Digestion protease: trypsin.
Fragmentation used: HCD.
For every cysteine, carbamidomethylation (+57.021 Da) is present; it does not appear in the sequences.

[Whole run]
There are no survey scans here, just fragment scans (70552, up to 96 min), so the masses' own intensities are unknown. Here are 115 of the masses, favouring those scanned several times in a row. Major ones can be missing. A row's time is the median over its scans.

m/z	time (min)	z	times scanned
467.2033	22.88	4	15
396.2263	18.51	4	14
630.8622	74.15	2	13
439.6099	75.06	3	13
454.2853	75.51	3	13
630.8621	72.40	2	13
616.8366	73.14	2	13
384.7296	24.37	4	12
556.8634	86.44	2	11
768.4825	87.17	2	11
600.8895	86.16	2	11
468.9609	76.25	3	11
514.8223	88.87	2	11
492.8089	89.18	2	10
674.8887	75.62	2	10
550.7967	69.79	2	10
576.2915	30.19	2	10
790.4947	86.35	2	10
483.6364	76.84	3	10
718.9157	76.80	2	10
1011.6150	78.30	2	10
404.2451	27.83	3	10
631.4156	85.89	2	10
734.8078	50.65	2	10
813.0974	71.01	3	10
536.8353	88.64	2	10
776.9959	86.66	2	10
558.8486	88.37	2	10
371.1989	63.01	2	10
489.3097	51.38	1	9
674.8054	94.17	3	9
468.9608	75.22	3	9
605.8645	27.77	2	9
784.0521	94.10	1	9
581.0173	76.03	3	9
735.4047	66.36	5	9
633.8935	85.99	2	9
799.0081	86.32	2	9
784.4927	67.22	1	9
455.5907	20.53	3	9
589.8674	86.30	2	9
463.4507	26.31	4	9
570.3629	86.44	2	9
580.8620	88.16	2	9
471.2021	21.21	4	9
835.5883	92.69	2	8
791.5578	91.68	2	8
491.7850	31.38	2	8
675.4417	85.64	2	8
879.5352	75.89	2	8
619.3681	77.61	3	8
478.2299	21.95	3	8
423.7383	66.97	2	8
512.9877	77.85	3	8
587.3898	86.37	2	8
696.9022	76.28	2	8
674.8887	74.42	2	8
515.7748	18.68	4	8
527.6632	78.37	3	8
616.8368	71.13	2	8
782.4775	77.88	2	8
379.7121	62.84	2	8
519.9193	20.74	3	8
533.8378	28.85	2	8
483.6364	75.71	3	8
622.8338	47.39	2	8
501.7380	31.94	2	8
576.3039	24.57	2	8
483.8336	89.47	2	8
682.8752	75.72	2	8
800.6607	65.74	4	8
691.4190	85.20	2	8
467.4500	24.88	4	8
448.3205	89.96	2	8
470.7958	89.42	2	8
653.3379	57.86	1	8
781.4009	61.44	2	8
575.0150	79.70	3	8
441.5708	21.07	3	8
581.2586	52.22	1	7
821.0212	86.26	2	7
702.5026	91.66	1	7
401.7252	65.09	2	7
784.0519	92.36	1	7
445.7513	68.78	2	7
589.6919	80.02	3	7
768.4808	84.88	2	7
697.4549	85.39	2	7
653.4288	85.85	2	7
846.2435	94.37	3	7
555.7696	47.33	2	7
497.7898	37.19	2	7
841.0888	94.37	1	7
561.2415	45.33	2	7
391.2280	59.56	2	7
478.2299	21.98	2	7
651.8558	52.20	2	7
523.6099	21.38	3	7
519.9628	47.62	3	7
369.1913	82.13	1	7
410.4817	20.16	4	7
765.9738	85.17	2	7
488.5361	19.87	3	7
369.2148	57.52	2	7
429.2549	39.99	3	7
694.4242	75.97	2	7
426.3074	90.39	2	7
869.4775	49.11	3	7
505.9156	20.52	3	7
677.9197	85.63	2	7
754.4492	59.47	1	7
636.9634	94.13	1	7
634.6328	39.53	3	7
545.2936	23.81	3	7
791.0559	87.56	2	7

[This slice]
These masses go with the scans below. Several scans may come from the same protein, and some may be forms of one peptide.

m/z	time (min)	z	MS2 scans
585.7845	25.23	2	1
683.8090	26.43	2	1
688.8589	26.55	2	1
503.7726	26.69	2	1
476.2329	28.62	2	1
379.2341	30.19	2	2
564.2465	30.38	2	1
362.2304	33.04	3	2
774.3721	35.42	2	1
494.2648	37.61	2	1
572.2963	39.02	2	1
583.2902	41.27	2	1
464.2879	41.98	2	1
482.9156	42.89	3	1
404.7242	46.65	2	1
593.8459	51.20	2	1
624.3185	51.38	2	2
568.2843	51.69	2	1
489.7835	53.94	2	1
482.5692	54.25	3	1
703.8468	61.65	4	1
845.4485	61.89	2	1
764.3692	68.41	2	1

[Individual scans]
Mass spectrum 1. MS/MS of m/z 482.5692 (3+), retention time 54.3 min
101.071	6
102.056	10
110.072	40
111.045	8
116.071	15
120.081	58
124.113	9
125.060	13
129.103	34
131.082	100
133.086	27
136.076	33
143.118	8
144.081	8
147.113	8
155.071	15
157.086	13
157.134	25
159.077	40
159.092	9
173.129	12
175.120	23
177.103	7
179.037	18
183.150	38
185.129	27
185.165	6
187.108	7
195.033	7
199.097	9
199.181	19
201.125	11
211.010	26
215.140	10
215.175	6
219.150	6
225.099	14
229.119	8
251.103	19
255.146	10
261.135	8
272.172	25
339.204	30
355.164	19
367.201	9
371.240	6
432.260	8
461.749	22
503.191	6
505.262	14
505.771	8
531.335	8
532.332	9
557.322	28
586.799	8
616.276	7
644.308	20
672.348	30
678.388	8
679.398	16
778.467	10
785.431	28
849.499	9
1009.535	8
Sequence: SADYSHLDWVPR
Posterior probability: 99%
Fragment assignments: imm H 110.072, a2 131.082, imm Y 136.076, b2 159.077, imm W 159.092, y1 175.120, int(LD-CO) 201.125, int(SH) 225.099, int(LD) 229.119, int(YS) 251.103, y2-NH3 255.146, y2 272.172, y3 371.240, y7 2+ 461.749, int(DYSH) 503.191, y8 2+ 505.262, y4 557.322, y9 2+ 586.799, y10 2+ 644.308, y5 672.348, y6 785.431, y8 1009.535

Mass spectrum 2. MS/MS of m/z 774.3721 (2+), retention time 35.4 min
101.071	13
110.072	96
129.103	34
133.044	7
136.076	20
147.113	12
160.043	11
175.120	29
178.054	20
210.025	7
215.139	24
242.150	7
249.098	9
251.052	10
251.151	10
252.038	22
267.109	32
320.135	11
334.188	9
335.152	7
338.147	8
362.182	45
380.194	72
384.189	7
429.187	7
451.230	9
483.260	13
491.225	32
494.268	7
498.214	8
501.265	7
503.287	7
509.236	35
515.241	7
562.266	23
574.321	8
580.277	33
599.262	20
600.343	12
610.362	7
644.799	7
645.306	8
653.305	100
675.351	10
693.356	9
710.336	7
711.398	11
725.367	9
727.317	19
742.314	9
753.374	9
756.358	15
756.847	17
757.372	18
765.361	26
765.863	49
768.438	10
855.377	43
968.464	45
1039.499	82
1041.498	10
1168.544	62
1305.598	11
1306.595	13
Sequence: EIHEALQQTYCR
Posterior probability: 99%
Fragment assignments: imm Q 101.071, imm H 110.072, imm C(cam) 133.044, imm Y 136.076, y1 175.120, a2 215.139, int(LQ) 242.150, int(HE-H2O) 249.098, int(IH) 251.151, int(HE) 267.109, int(HEA-H2O) 320.135, y2 335.152, int(HEA) 338.147, b3-H2O 362.182, b3 380.194, int(IHEA) 451.230, b4-H2O 491.225, y3 498.214, b4 509.236, b5-H2O 562.266, b5 580.277, y4 599.262, y10 2+ 653.305, b6-H2O 675.351, b6 693.356, y5 727.317, prec-H2O 2+ 765.361, prec-NH3 2+ 765.863, y6 855.377, y7 968.464, y8 1039.499, y9 1168.544, y10 1305.598, y10 M+1 1306.595

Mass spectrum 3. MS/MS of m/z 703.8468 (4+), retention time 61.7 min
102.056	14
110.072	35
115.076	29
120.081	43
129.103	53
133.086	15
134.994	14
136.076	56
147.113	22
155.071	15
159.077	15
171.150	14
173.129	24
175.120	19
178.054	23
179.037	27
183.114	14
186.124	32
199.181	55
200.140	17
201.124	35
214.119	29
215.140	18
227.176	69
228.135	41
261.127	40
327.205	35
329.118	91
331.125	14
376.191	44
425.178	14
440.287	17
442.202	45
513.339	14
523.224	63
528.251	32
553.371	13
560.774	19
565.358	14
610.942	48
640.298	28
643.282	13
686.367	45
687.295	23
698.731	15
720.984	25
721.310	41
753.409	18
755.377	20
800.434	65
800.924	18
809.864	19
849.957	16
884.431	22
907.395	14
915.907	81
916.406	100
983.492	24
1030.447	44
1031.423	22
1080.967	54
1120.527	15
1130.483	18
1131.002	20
Sequence: LLINVVTGGDPDENRGDGSFLDHSER
Posterior probability: 90%
Fragment assignments: imm E 102.056, imm H 110.072, imm F 120.081, y1 175.120, a2 199.181, b2 227.176, int(INV) 327.205, int(TGGD) 331.125, int(FLD) 376.191, int(LINV) 440.287, y4 528.251, b5 553.371, y16 3+ 610.942, y5 643.282, y19 3+ 687.295, y20 3+ 720.984, y14 2+ 809.864, y16-NH3 2+ 907.395, y16 2+ 915.907, y16 2+ M+1 916.406, y19 2+ 1030.447, y20 2+ 1080.967, y21 2+ 1130.483

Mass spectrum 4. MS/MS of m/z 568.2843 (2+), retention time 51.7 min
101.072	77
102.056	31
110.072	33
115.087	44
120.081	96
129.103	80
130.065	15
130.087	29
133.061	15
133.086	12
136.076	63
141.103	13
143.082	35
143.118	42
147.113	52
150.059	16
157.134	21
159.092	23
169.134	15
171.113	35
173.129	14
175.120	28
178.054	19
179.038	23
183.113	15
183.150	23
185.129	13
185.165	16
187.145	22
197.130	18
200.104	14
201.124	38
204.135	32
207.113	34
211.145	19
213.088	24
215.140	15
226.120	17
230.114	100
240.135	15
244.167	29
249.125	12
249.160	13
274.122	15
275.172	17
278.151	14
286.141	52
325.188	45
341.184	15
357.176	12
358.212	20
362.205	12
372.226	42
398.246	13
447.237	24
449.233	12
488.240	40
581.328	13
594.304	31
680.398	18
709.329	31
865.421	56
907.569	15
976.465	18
Sequence: AAQGVDFGGWK
Posterior probability: 99%
Fragment assignments: imm Q 101.072, a2 115.087, imm F 120.081, y1-H2O 129.103, y1-NH3 130.087, b2 143.082, y1 147.113, imm W 159.092, y4 447.237, y9-H2O 2+ 488.240, y5 594.304, y6 709.329, y8 865.421

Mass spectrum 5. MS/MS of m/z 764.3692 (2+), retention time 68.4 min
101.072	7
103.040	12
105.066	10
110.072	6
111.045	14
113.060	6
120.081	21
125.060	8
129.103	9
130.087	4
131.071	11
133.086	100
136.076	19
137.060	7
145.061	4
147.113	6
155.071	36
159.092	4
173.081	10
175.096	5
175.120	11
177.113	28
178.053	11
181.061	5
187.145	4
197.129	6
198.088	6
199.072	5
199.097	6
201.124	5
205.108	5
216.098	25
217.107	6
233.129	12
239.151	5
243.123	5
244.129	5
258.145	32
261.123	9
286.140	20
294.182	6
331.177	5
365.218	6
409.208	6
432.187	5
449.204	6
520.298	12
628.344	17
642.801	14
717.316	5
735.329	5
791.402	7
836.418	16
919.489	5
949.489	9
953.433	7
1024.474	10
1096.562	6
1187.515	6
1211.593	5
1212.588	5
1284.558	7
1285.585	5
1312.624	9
Sequence: SQTDFLALQDDFK
Posterior probability: 99%
Fragment assignments: imm Q 101.072, imm F 120.081, y1-H2O 129.103, y1-NH3 130.087, y1 147.113, b2-H2O 198.088, b2-NH3 199.072, b2 216.098, y2 294.182, y3 409.208, y7 836.418, y8 949.489, y9 1096.562, y10 1211.593, y10 M+1 1212.588, y11 1312.624

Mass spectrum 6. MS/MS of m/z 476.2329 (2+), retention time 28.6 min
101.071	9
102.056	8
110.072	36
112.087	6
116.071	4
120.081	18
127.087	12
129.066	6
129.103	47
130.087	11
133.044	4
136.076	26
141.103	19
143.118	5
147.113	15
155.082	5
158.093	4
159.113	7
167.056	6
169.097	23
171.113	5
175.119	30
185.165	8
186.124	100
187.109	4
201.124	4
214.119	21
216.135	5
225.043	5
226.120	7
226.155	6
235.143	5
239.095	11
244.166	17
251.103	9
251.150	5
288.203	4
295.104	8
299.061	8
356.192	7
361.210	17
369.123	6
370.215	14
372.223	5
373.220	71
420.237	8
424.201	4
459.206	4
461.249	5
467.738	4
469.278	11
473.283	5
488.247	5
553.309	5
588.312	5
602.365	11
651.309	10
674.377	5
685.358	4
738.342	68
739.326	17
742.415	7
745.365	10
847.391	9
Sequence: NVSYDPTR
Posterior probability: 99%
Fragment assignments: imm R-NH3 112.087, imm Y 136.076, y1-NH3 158.093, int(VS-CO) 159.113, int(VS-H2O) 169.097, y1 175.119, a2 186.124, int(VS) 187.109, b2 214.119, int(SY) 251.103, y3-NH3 356.192, y3 373.220, y4 488.247, y5 651.309, y6 738.342

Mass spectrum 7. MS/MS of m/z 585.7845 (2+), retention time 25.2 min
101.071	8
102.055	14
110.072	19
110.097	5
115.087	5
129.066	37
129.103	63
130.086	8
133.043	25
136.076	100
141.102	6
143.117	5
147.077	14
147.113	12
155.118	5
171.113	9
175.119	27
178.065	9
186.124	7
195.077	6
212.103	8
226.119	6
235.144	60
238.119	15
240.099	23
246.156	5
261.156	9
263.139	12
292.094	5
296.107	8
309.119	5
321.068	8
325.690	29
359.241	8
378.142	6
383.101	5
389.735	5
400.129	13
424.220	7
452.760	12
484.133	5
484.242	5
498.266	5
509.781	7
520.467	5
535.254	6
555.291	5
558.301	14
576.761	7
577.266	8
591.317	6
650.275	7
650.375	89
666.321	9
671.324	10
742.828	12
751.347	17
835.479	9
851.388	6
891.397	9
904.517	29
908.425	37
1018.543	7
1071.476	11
Sequence: VYGNANQYNK
Posterior probability: 98%
Fragment assignments: imm Q 101.071, y1-H2O 129.103, y1-NH3 130.086, imm Y 136.076, y1 147.113, a2 235.144, y2 261.156, b2 263.139, y3 424.220, y4-NH3 535.254, prec-NH3 2+ 577.266, y5 666.321, y8-NH3 891.397, y8 908.425

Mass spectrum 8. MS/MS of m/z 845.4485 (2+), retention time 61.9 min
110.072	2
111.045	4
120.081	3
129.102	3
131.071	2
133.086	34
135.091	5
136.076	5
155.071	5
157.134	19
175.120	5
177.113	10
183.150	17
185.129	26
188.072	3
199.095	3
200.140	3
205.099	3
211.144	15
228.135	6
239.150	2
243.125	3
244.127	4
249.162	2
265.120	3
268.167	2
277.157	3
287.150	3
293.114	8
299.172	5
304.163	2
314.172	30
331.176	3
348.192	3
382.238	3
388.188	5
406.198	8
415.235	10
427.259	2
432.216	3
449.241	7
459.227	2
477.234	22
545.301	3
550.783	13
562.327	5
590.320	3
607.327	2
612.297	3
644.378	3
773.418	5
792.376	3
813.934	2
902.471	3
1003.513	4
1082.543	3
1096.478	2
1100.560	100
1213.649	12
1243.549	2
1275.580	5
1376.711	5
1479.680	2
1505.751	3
Sequence: AIEYLPTEEQLVER
Posterior probability: 90%
Fragment assignments: imm Y 136.076, a2 157.134, y1 175.120, int(LP-CO) 183.150, b2 185.129, int(LP) 211.144, int(YL-CO) 249.162, int(EY-CO) 265.120, int(YL) 277.157, int(EY) 293.114, y2 304.163, b3 314.172, int(IEY-H2O) 388.188, int(IEY) 406.198, a4 449.241, b4-H2O 459.227, b4 477.234, y9 2+ 550.783, a5 562.327, b5 590.320, y10 2+ 607.327, y5 644.378, y6 773.418, y7 902.471, y8 1003.513, y9-H2O 1082.543, y9 1100.560, y10 1213.649, y11 1376.711, y12 1505.751

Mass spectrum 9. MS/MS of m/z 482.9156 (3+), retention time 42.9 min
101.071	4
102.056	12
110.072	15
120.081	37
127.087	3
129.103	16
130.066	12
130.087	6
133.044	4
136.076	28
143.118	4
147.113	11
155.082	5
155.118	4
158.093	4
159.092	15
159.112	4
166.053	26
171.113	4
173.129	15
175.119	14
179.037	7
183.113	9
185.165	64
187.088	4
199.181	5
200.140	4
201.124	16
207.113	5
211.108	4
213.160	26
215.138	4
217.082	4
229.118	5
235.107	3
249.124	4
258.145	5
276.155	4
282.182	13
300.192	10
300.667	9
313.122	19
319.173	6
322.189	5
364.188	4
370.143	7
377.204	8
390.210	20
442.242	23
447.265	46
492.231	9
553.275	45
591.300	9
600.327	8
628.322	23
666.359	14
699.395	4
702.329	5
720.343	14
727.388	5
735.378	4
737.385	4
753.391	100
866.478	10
Sequence: GRVEWVEVDTEK
Posterior probability: 99%
Fragment assignments: imm E 102.056, y1-H2O 129.103, y1-NH3 130.087, y1 147.113, imm W 159.092, y2-H2O 258.145, y2 276.155, y3 377.204, b4 442.242, y4 492.231, y5 591.300, a5 600.327, b5 628.322, a6 699.395, y6-H2O 702.329, y6 720.343, b6 727.388

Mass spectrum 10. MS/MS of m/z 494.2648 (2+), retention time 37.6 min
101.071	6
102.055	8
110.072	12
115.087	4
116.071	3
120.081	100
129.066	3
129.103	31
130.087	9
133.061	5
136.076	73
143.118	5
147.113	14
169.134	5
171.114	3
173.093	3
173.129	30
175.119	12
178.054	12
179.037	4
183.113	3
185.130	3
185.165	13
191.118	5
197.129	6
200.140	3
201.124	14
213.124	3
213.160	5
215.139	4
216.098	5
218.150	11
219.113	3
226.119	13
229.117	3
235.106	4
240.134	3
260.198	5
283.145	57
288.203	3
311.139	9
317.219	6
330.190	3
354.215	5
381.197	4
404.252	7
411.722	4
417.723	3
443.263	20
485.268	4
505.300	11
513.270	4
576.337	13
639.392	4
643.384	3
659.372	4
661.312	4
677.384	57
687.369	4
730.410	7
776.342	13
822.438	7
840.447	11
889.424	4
Sequence: FYTATSGLK
Posterior probability: 99%
Fragment assignments: imm F 120.081, y1-H2O 129.103, y1-NH3 130.087, imm Y 136.076, int(GL-CO) 143.118, y1 147.113, int(GL) 171.114, int(TA) 173.093, y2 260.198, a2 283.145, b2 311.139, y3 317.219, y7-H2O 2+ 330.190, y4 404.252, y8-H2O 2+ 411.722, y5 505.300, y6 576.337, y7-H2O 659.372, y7 677.384, y8-H2O 822.438, y8 840.447

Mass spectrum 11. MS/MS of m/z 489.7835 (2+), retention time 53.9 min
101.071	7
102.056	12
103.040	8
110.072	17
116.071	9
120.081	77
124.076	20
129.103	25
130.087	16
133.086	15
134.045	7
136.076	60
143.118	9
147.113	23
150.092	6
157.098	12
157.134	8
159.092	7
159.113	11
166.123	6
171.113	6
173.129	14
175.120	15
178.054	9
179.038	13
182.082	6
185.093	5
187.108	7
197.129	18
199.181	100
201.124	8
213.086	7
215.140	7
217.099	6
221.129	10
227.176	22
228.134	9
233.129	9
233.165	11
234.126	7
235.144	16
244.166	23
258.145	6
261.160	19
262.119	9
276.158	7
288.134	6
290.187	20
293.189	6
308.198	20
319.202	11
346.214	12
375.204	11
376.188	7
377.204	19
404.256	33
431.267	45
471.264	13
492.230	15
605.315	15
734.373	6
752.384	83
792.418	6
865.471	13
Sequence: IIFLDTEK
Posterior probability: 99%
Fragment assignments: imm E 102.056, imm F 120.081, y1-H2O 129.103, y1-NH3 130.087, y1 147.113, a2 199.181, b2 227.176, y2-H2O 258.145, y2 276.158, int(FLD) 376.188, y3 377.204, y4 492.230, y5 605.315, y6-H2O 734.373, y6 752.384, y7 865.471

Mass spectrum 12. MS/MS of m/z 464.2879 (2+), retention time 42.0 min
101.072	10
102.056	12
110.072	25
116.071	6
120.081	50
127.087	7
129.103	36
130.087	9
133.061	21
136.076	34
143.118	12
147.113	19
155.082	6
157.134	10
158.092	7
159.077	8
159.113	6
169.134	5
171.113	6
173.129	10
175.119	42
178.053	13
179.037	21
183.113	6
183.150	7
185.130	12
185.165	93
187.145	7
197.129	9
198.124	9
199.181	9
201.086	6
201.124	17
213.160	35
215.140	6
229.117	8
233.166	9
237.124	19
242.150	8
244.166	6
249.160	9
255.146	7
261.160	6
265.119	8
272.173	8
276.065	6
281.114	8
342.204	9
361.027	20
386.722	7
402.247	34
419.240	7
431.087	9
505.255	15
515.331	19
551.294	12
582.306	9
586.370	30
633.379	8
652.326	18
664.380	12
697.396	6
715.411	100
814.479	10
Sequence: LVEALGAVR
Posterior probability: 99%
Fragment assignments: imm E 102.056, y1-NH3 158.092, y1 175.119, a2 185.165, b2 213.160, int(ALG) 242.150, b3 342.204, y4 402.247, y5 515.331, y6 586.370, y7-H2O 697.396, y7 715.411, y8 814.479

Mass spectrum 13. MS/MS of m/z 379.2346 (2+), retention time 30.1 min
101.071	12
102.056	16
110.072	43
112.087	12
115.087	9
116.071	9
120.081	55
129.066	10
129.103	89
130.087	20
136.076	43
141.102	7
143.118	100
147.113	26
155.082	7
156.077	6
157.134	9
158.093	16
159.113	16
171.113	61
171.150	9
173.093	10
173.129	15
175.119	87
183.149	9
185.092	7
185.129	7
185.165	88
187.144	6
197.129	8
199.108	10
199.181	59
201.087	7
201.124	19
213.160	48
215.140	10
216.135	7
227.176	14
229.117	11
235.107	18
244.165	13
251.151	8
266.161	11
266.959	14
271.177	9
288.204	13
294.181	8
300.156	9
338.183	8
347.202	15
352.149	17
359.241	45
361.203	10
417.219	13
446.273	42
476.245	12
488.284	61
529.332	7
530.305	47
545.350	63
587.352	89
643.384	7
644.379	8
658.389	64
Sequence: VAVEAIR
Posterior probability: 70%
Other candidates: VAVEIAR (30%)
Fragment assignments for the leading candidate: imm E 102.056, imm R-NH3 112.087, a2 143.118, y1-NH3 158.093, b2 171.113, y1 175.119, y2-NH3 271.177, y2 288.204, y5 2+ 294.181, int(AVE) 300.156, y3 359.241, y4 488.284, y5 587.352, y6 658.389

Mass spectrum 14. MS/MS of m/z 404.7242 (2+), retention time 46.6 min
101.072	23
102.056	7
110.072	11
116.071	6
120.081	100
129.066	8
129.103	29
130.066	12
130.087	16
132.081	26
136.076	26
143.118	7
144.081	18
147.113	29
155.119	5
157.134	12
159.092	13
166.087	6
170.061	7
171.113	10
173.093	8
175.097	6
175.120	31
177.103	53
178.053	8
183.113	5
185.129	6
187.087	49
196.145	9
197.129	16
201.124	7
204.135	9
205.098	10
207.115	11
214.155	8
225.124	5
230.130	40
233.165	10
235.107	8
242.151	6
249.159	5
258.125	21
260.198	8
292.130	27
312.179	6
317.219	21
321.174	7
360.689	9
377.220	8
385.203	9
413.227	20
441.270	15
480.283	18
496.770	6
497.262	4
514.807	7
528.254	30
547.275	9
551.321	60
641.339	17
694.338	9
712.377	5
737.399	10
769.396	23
Sequence: AWAYGLK
Posterior probability: 99%
Fragment assignments: y1-H2O 129.103, y1-NH3 130.087, imm Y 136.076, y1 147.113, imm W 159.092, a2 230.130, b2 258.125, y2 260.198, int(AYG) 292.130, y3 317.219, y6-NH3 2+ 360.689, y4 480.283, y5 551.321, y6 737.399

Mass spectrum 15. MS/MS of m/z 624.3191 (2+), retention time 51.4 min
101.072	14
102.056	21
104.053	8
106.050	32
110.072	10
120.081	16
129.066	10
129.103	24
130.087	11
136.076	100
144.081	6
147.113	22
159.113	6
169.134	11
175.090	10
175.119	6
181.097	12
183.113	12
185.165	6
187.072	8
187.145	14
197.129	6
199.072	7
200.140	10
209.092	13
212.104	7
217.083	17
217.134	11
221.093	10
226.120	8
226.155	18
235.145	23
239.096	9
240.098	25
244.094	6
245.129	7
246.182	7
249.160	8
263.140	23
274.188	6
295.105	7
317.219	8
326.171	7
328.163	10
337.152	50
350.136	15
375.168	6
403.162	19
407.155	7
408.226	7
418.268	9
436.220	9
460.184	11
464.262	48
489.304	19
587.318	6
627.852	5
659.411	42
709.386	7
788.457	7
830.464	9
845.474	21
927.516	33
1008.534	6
Sequence: [Gln->pyro-Glu]-QQYGEGIATAVK
Posterior probability: 99%
Fragment assignments: imm Q 101.072, imm E 102.056, y1-H2O 129.103, y1-NH3 130.087, imm Y 136.076, y1 147.113, a2 212.104, b2 240.098, int(GEG) 244.094, y2 246.182, y3 317.219, int(YGE) 350.136, a3 375.168, b3 403.162, int(YGEG) 407.155, y4 418.268, b4 460.184, y5 489.304, y7 659.411, y8 788.457, y9 845.474, y10 1008.534

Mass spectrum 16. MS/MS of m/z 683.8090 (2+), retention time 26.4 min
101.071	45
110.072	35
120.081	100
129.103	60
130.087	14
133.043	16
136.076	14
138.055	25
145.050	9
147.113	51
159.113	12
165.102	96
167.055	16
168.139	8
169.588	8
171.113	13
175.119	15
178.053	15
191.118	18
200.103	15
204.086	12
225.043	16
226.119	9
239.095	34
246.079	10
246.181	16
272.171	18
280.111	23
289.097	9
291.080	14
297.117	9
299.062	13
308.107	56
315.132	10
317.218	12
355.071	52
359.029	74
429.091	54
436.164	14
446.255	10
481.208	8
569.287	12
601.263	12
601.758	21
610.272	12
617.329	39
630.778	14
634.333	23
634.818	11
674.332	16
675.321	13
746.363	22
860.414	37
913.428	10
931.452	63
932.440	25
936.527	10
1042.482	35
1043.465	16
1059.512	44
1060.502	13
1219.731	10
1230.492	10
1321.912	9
Sequence: FCQANEGNEAVK
Posterior probability: 99%
Fragment assignments: imm Q 101.071, imm F 120.081, y1-H2O 129.103, y1-NH3 130.087, imm C(cam) 133.043, y1 147.113, y2 246.181, a2 280.111, int(ANE-H2O) 297.117, b2 308.107, int(ANE) 315.132, y3 317.218, b3 436.164, y4 446.255, y11-H2O 2+ 601.263, y11-NH3 2+ 601.758, y11 2+ 610.272, y6 617.329, y7 746.363, y8 860.414, y9-H2O 913.428, y9 931.452, y10-NH3 1042.482, y10 1059.512

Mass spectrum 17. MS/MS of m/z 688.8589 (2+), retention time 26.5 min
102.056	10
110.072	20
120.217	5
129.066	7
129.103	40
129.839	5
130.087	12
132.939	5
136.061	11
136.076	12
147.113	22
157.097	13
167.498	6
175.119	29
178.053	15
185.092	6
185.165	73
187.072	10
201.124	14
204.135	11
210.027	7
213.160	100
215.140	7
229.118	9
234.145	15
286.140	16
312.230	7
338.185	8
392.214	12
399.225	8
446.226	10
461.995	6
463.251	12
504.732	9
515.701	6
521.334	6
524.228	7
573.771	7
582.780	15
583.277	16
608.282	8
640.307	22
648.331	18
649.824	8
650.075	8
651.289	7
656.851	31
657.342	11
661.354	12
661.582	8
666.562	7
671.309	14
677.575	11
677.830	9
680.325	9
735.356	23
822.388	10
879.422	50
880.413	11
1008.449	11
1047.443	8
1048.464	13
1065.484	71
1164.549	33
Sequence: VLVGEGSSGQASASK
Posterior probability: 99%
Fragment assignments: imm E 102.056, y1-H2O 129.103, y1-NH3 130.087, y1 147.113, int(VG) 157.097, a2 185.165, int(GE) 187.072, b2 213.160, y2 234.145, int(VGE) 286.140, b3 312.230, y4 392.214, int(LVGE) 399.225, y5-NH3 446.226, y5 463.251, y11 2+ 504.732, y13-H2O 2+ 573.771, y13 2+ 582.780, y13 2+ M+1 583.277, y7 648.331, y8 735.356, y9 822.388, y10 879.422, y11 1008.449, y12-NH3 1048.464, y12 1065.484, y13 1164.549

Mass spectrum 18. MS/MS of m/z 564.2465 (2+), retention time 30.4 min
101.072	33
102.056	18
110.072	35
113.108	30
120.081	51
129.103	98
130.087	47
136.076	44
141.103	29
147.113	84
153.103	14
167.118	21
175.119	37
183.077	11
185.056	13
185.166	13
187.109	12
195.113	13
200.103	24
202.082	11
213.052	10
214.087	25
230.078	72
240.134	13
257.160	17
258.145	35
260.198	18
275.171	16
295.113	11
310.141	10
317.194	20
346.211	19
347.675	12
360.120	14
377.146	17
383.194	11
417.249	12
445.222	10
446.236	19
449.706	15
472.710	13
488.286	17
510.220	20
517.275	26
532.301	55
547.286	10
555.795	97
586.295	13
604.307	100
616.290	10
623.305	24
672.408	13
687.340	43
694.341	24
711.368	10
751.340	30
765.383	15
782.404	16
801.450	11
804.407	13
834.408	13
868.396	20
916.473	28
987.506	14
Sequence: DNFM[Oxidation]SAEAAR
Posterior probability: 99%
Fragment assignments: imm E 102.056, imm F 120.081, y1 175.119, a2 202.082, b2-NH3 213.052, b2 230.078, y3 317.194, b3-NH3 360.120, b3 377.146, y4 446.236, y8 2+ 449.706, y5 517.275, y6-H2O 586.295, y6 604.307, y7-CH4SO 687.340, y7 751.340, y8-CH4SO 834.408

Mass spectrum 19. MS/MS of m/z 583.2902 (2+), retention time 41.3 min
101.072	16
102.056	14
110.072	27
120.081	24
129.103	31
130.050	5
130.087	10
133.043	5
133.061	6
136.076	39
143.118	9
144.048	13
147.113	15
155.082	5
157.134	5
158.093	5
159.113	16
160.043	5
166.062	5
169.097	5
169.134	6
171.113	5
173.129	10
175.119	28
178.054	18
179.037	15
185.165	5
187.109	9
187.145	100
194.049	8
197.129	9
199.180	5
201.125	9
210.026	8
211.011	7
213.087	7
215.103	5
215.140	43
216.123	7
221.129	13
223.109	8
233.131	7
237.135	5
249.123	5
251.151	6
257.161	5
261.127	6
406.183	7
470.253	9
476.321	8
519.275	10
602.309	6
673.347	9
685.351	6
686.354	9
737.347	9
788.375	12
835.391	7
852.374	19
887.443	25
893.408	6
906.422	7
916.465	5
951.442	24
Sequence: TIVDAM[Oxidation]LACR
Posterior probability: 99%
Fragment assignments: imm C(cam) 133.043, y1-NH3 158.093, y1 175.119, a2 187.145, b2-H2O 197.129, b2 215.140, y3 406.183, y4 519.275, y5-CH4SO 602.309, y6-CH4SO 673.347, y6 737.347, y7-CH4SO 788.375, y7 852.374, y8-CH4SO 887.443, y8 951.442

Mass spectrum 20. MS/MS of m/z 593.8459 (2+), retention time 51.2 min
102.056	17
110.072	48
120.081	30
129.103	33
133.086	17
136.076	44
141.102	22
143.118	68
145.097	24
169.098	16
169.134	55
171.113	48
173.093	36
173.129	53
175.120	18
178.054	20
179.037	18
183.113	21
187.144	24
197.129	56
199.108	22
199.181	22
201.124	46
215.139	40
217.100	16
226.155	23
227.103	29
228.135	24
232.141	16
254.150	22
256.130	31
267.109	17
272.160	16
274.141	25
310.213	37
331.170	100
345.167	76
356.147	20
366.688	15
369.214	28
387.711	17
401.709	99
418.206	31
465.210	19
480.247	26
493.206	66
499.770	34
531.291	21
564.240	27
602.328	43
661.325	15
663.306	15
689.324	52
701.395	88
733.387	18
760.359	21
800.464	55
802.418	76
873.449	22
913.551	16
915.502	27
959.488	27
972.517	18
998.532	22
Sequence: TATLVVAIGEGR
Posterior probability: 99%
Fragment assignments: imm E 102.056, a2 145.097, b2 173.093, y1 175.120, y2 232.141, b3-H2O 256.130, b3 274.141, b4-H2O 369.214, y4 418.206, y5 531.291, y6 602.328, y7 701.395, y8 800.464, y9 913.551

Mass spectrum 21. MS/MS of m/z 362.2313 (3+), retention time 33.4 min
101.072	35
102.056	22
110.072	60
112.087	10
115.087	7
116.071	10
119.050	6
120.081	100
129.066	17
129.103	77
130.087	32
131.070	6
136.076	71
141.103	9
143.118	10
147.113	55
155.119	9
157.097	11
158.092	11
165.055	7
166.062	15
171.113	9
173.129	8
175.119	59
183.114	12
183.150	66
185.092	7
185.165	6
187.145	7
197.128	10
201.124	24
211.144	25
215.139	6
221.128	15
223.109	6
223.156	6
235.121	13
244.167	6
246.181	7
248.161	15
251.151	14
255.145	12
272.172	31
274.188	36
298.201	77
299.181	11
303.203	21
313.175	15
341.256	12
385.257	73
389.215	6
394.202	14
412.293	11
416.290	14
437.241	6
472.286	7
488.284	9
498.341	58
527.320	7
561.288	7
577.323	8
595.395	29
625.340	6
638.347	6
Sequence: KIVAEQLGVK
Posterior probability: 90%
Fragment assignments: imm Q 101.072, imm E 102.056, y1-H2O 129.103, y1-NH3 130.087, y1 147.113, y2 246.181, y3 303.203, b3 341.256, b4 412.293, y4 416.290, y5-NH3 527.320

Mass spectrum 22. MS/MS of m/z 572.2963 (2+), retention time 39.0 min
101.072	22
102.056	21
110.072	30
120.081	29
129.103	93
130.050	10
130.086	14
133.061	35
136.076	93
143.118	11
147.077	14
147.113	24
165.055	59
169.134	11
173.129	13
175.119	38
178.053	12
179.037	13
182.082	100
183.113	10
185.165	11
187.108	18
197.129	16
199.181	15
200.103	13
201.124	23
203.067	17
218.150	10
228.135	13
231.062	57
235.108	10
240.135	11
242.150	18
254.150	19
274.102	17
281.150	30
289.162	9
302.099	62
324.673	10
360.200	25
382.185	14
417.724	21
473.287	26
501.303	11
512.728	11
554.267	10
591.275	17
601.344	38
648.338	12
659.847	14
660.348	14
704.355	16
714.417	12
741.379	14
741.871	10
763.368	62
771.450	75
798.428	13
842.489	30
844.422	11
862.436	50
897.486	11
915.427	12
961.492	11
Sequence: DDAAGLQIANR
Posterior probability: 99%
Fragment assignments: imm Q 101.072, y1 175.119, int(AAG) 200.103, a2 203.067, b2 231.062, int(AGL) 242.150, a3 274.102, y2 289.162, b3 302.099, y3 360.200, y4 473.287, y5 601.344, y7 771.450, y8 842.489

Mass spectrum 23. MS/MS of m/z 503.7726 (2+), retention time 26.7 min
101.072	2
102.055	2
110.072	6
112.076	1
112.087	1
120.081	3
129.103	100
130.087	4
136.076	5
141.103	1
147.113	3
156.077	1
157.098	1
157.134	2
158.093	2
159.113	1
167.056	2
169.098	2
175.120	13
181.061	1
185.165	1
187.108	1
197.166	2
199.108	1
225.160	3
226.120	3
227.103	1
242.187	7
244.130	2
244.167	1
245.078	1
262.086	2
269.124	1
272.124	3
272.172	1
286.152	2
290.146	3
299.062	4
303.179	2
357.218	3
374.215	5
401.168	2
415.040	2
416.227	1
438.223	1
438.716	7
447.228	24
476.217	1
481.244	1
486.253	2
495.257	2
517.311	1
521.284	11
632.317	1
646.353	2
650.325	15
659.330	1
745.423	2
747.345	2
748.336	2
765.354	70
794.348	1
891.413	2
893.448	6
Sequence: LKDEFAQR
Posterior probability: 99%
Fragment assignments: imm Q 101.072, imm E 102.055, imm R-NH3 112.087, imm F 120.081, y1-NH3 158.093, y1 175.120, b2-NH3 225.160, b2 242.187, int(KD) 244.130, int(DE) 245.078, y2-NH3 286.152, y2 303.179, y3 374.215, y7-H2O 2+ 438.223, y7-NH3 2+ 438.716, y7 2+ 447.228, int(EFAQ) 476.217, b4 486.253, prec-NH3 2+ 495.257, y4 521.284, y5-H2O 632.317, y5 650.325, y6-H2O 747.345, y6 765.354, y7 893.448

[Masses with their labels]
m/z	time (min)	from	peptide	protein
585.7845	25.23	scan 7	VYGNANQYNK	-
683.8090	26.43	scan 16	FCQANEGNEAVK	-
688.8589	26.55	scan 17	VLVGEGSSGQASASK	-
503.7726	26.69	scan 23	LKDEFAQR	-
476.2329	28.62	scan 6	NVSYDPTR	-
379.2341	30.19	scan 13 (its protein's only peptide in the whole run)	VAVEAIR (uncertain)	STAG1, if the peptide is right (rests on one peptide)
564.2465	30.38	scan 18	DNFM[Oxidation]SAEAAR	-
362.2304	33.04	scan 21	KIVAEQLGVK	-
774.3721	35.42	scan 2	EIHEALQQTYCR	-
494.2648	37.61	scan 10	FYTATSGLK	-
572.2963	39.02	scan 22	DDAAGLQIANR	-
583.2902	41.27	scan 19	TIVDAM[Oxidation]LACR	-
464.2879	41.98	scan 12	LVEALGAVR	-
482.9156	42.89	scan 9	GRVEWVEVDTEK	-
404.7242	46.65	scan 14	AWAYGLK	-
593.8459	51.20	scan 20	TATLVVAIGEGR	-
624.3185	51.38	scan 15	[Gln->pyro-Glu]-QQYGEGIATAVK	-
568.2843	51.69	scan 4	AAQGVDFGGWK	-
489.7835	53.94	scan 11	IIFLDTEK	-
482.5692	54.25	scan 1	SADYSHLDWVPR	-
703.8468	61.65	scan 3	LLINVVTGGDPDENRGDGSFLDHSER	-
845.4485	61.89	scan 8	AIEYLPTEEQLVER	-
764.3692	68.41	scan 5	SQTDFLALQDDFK	-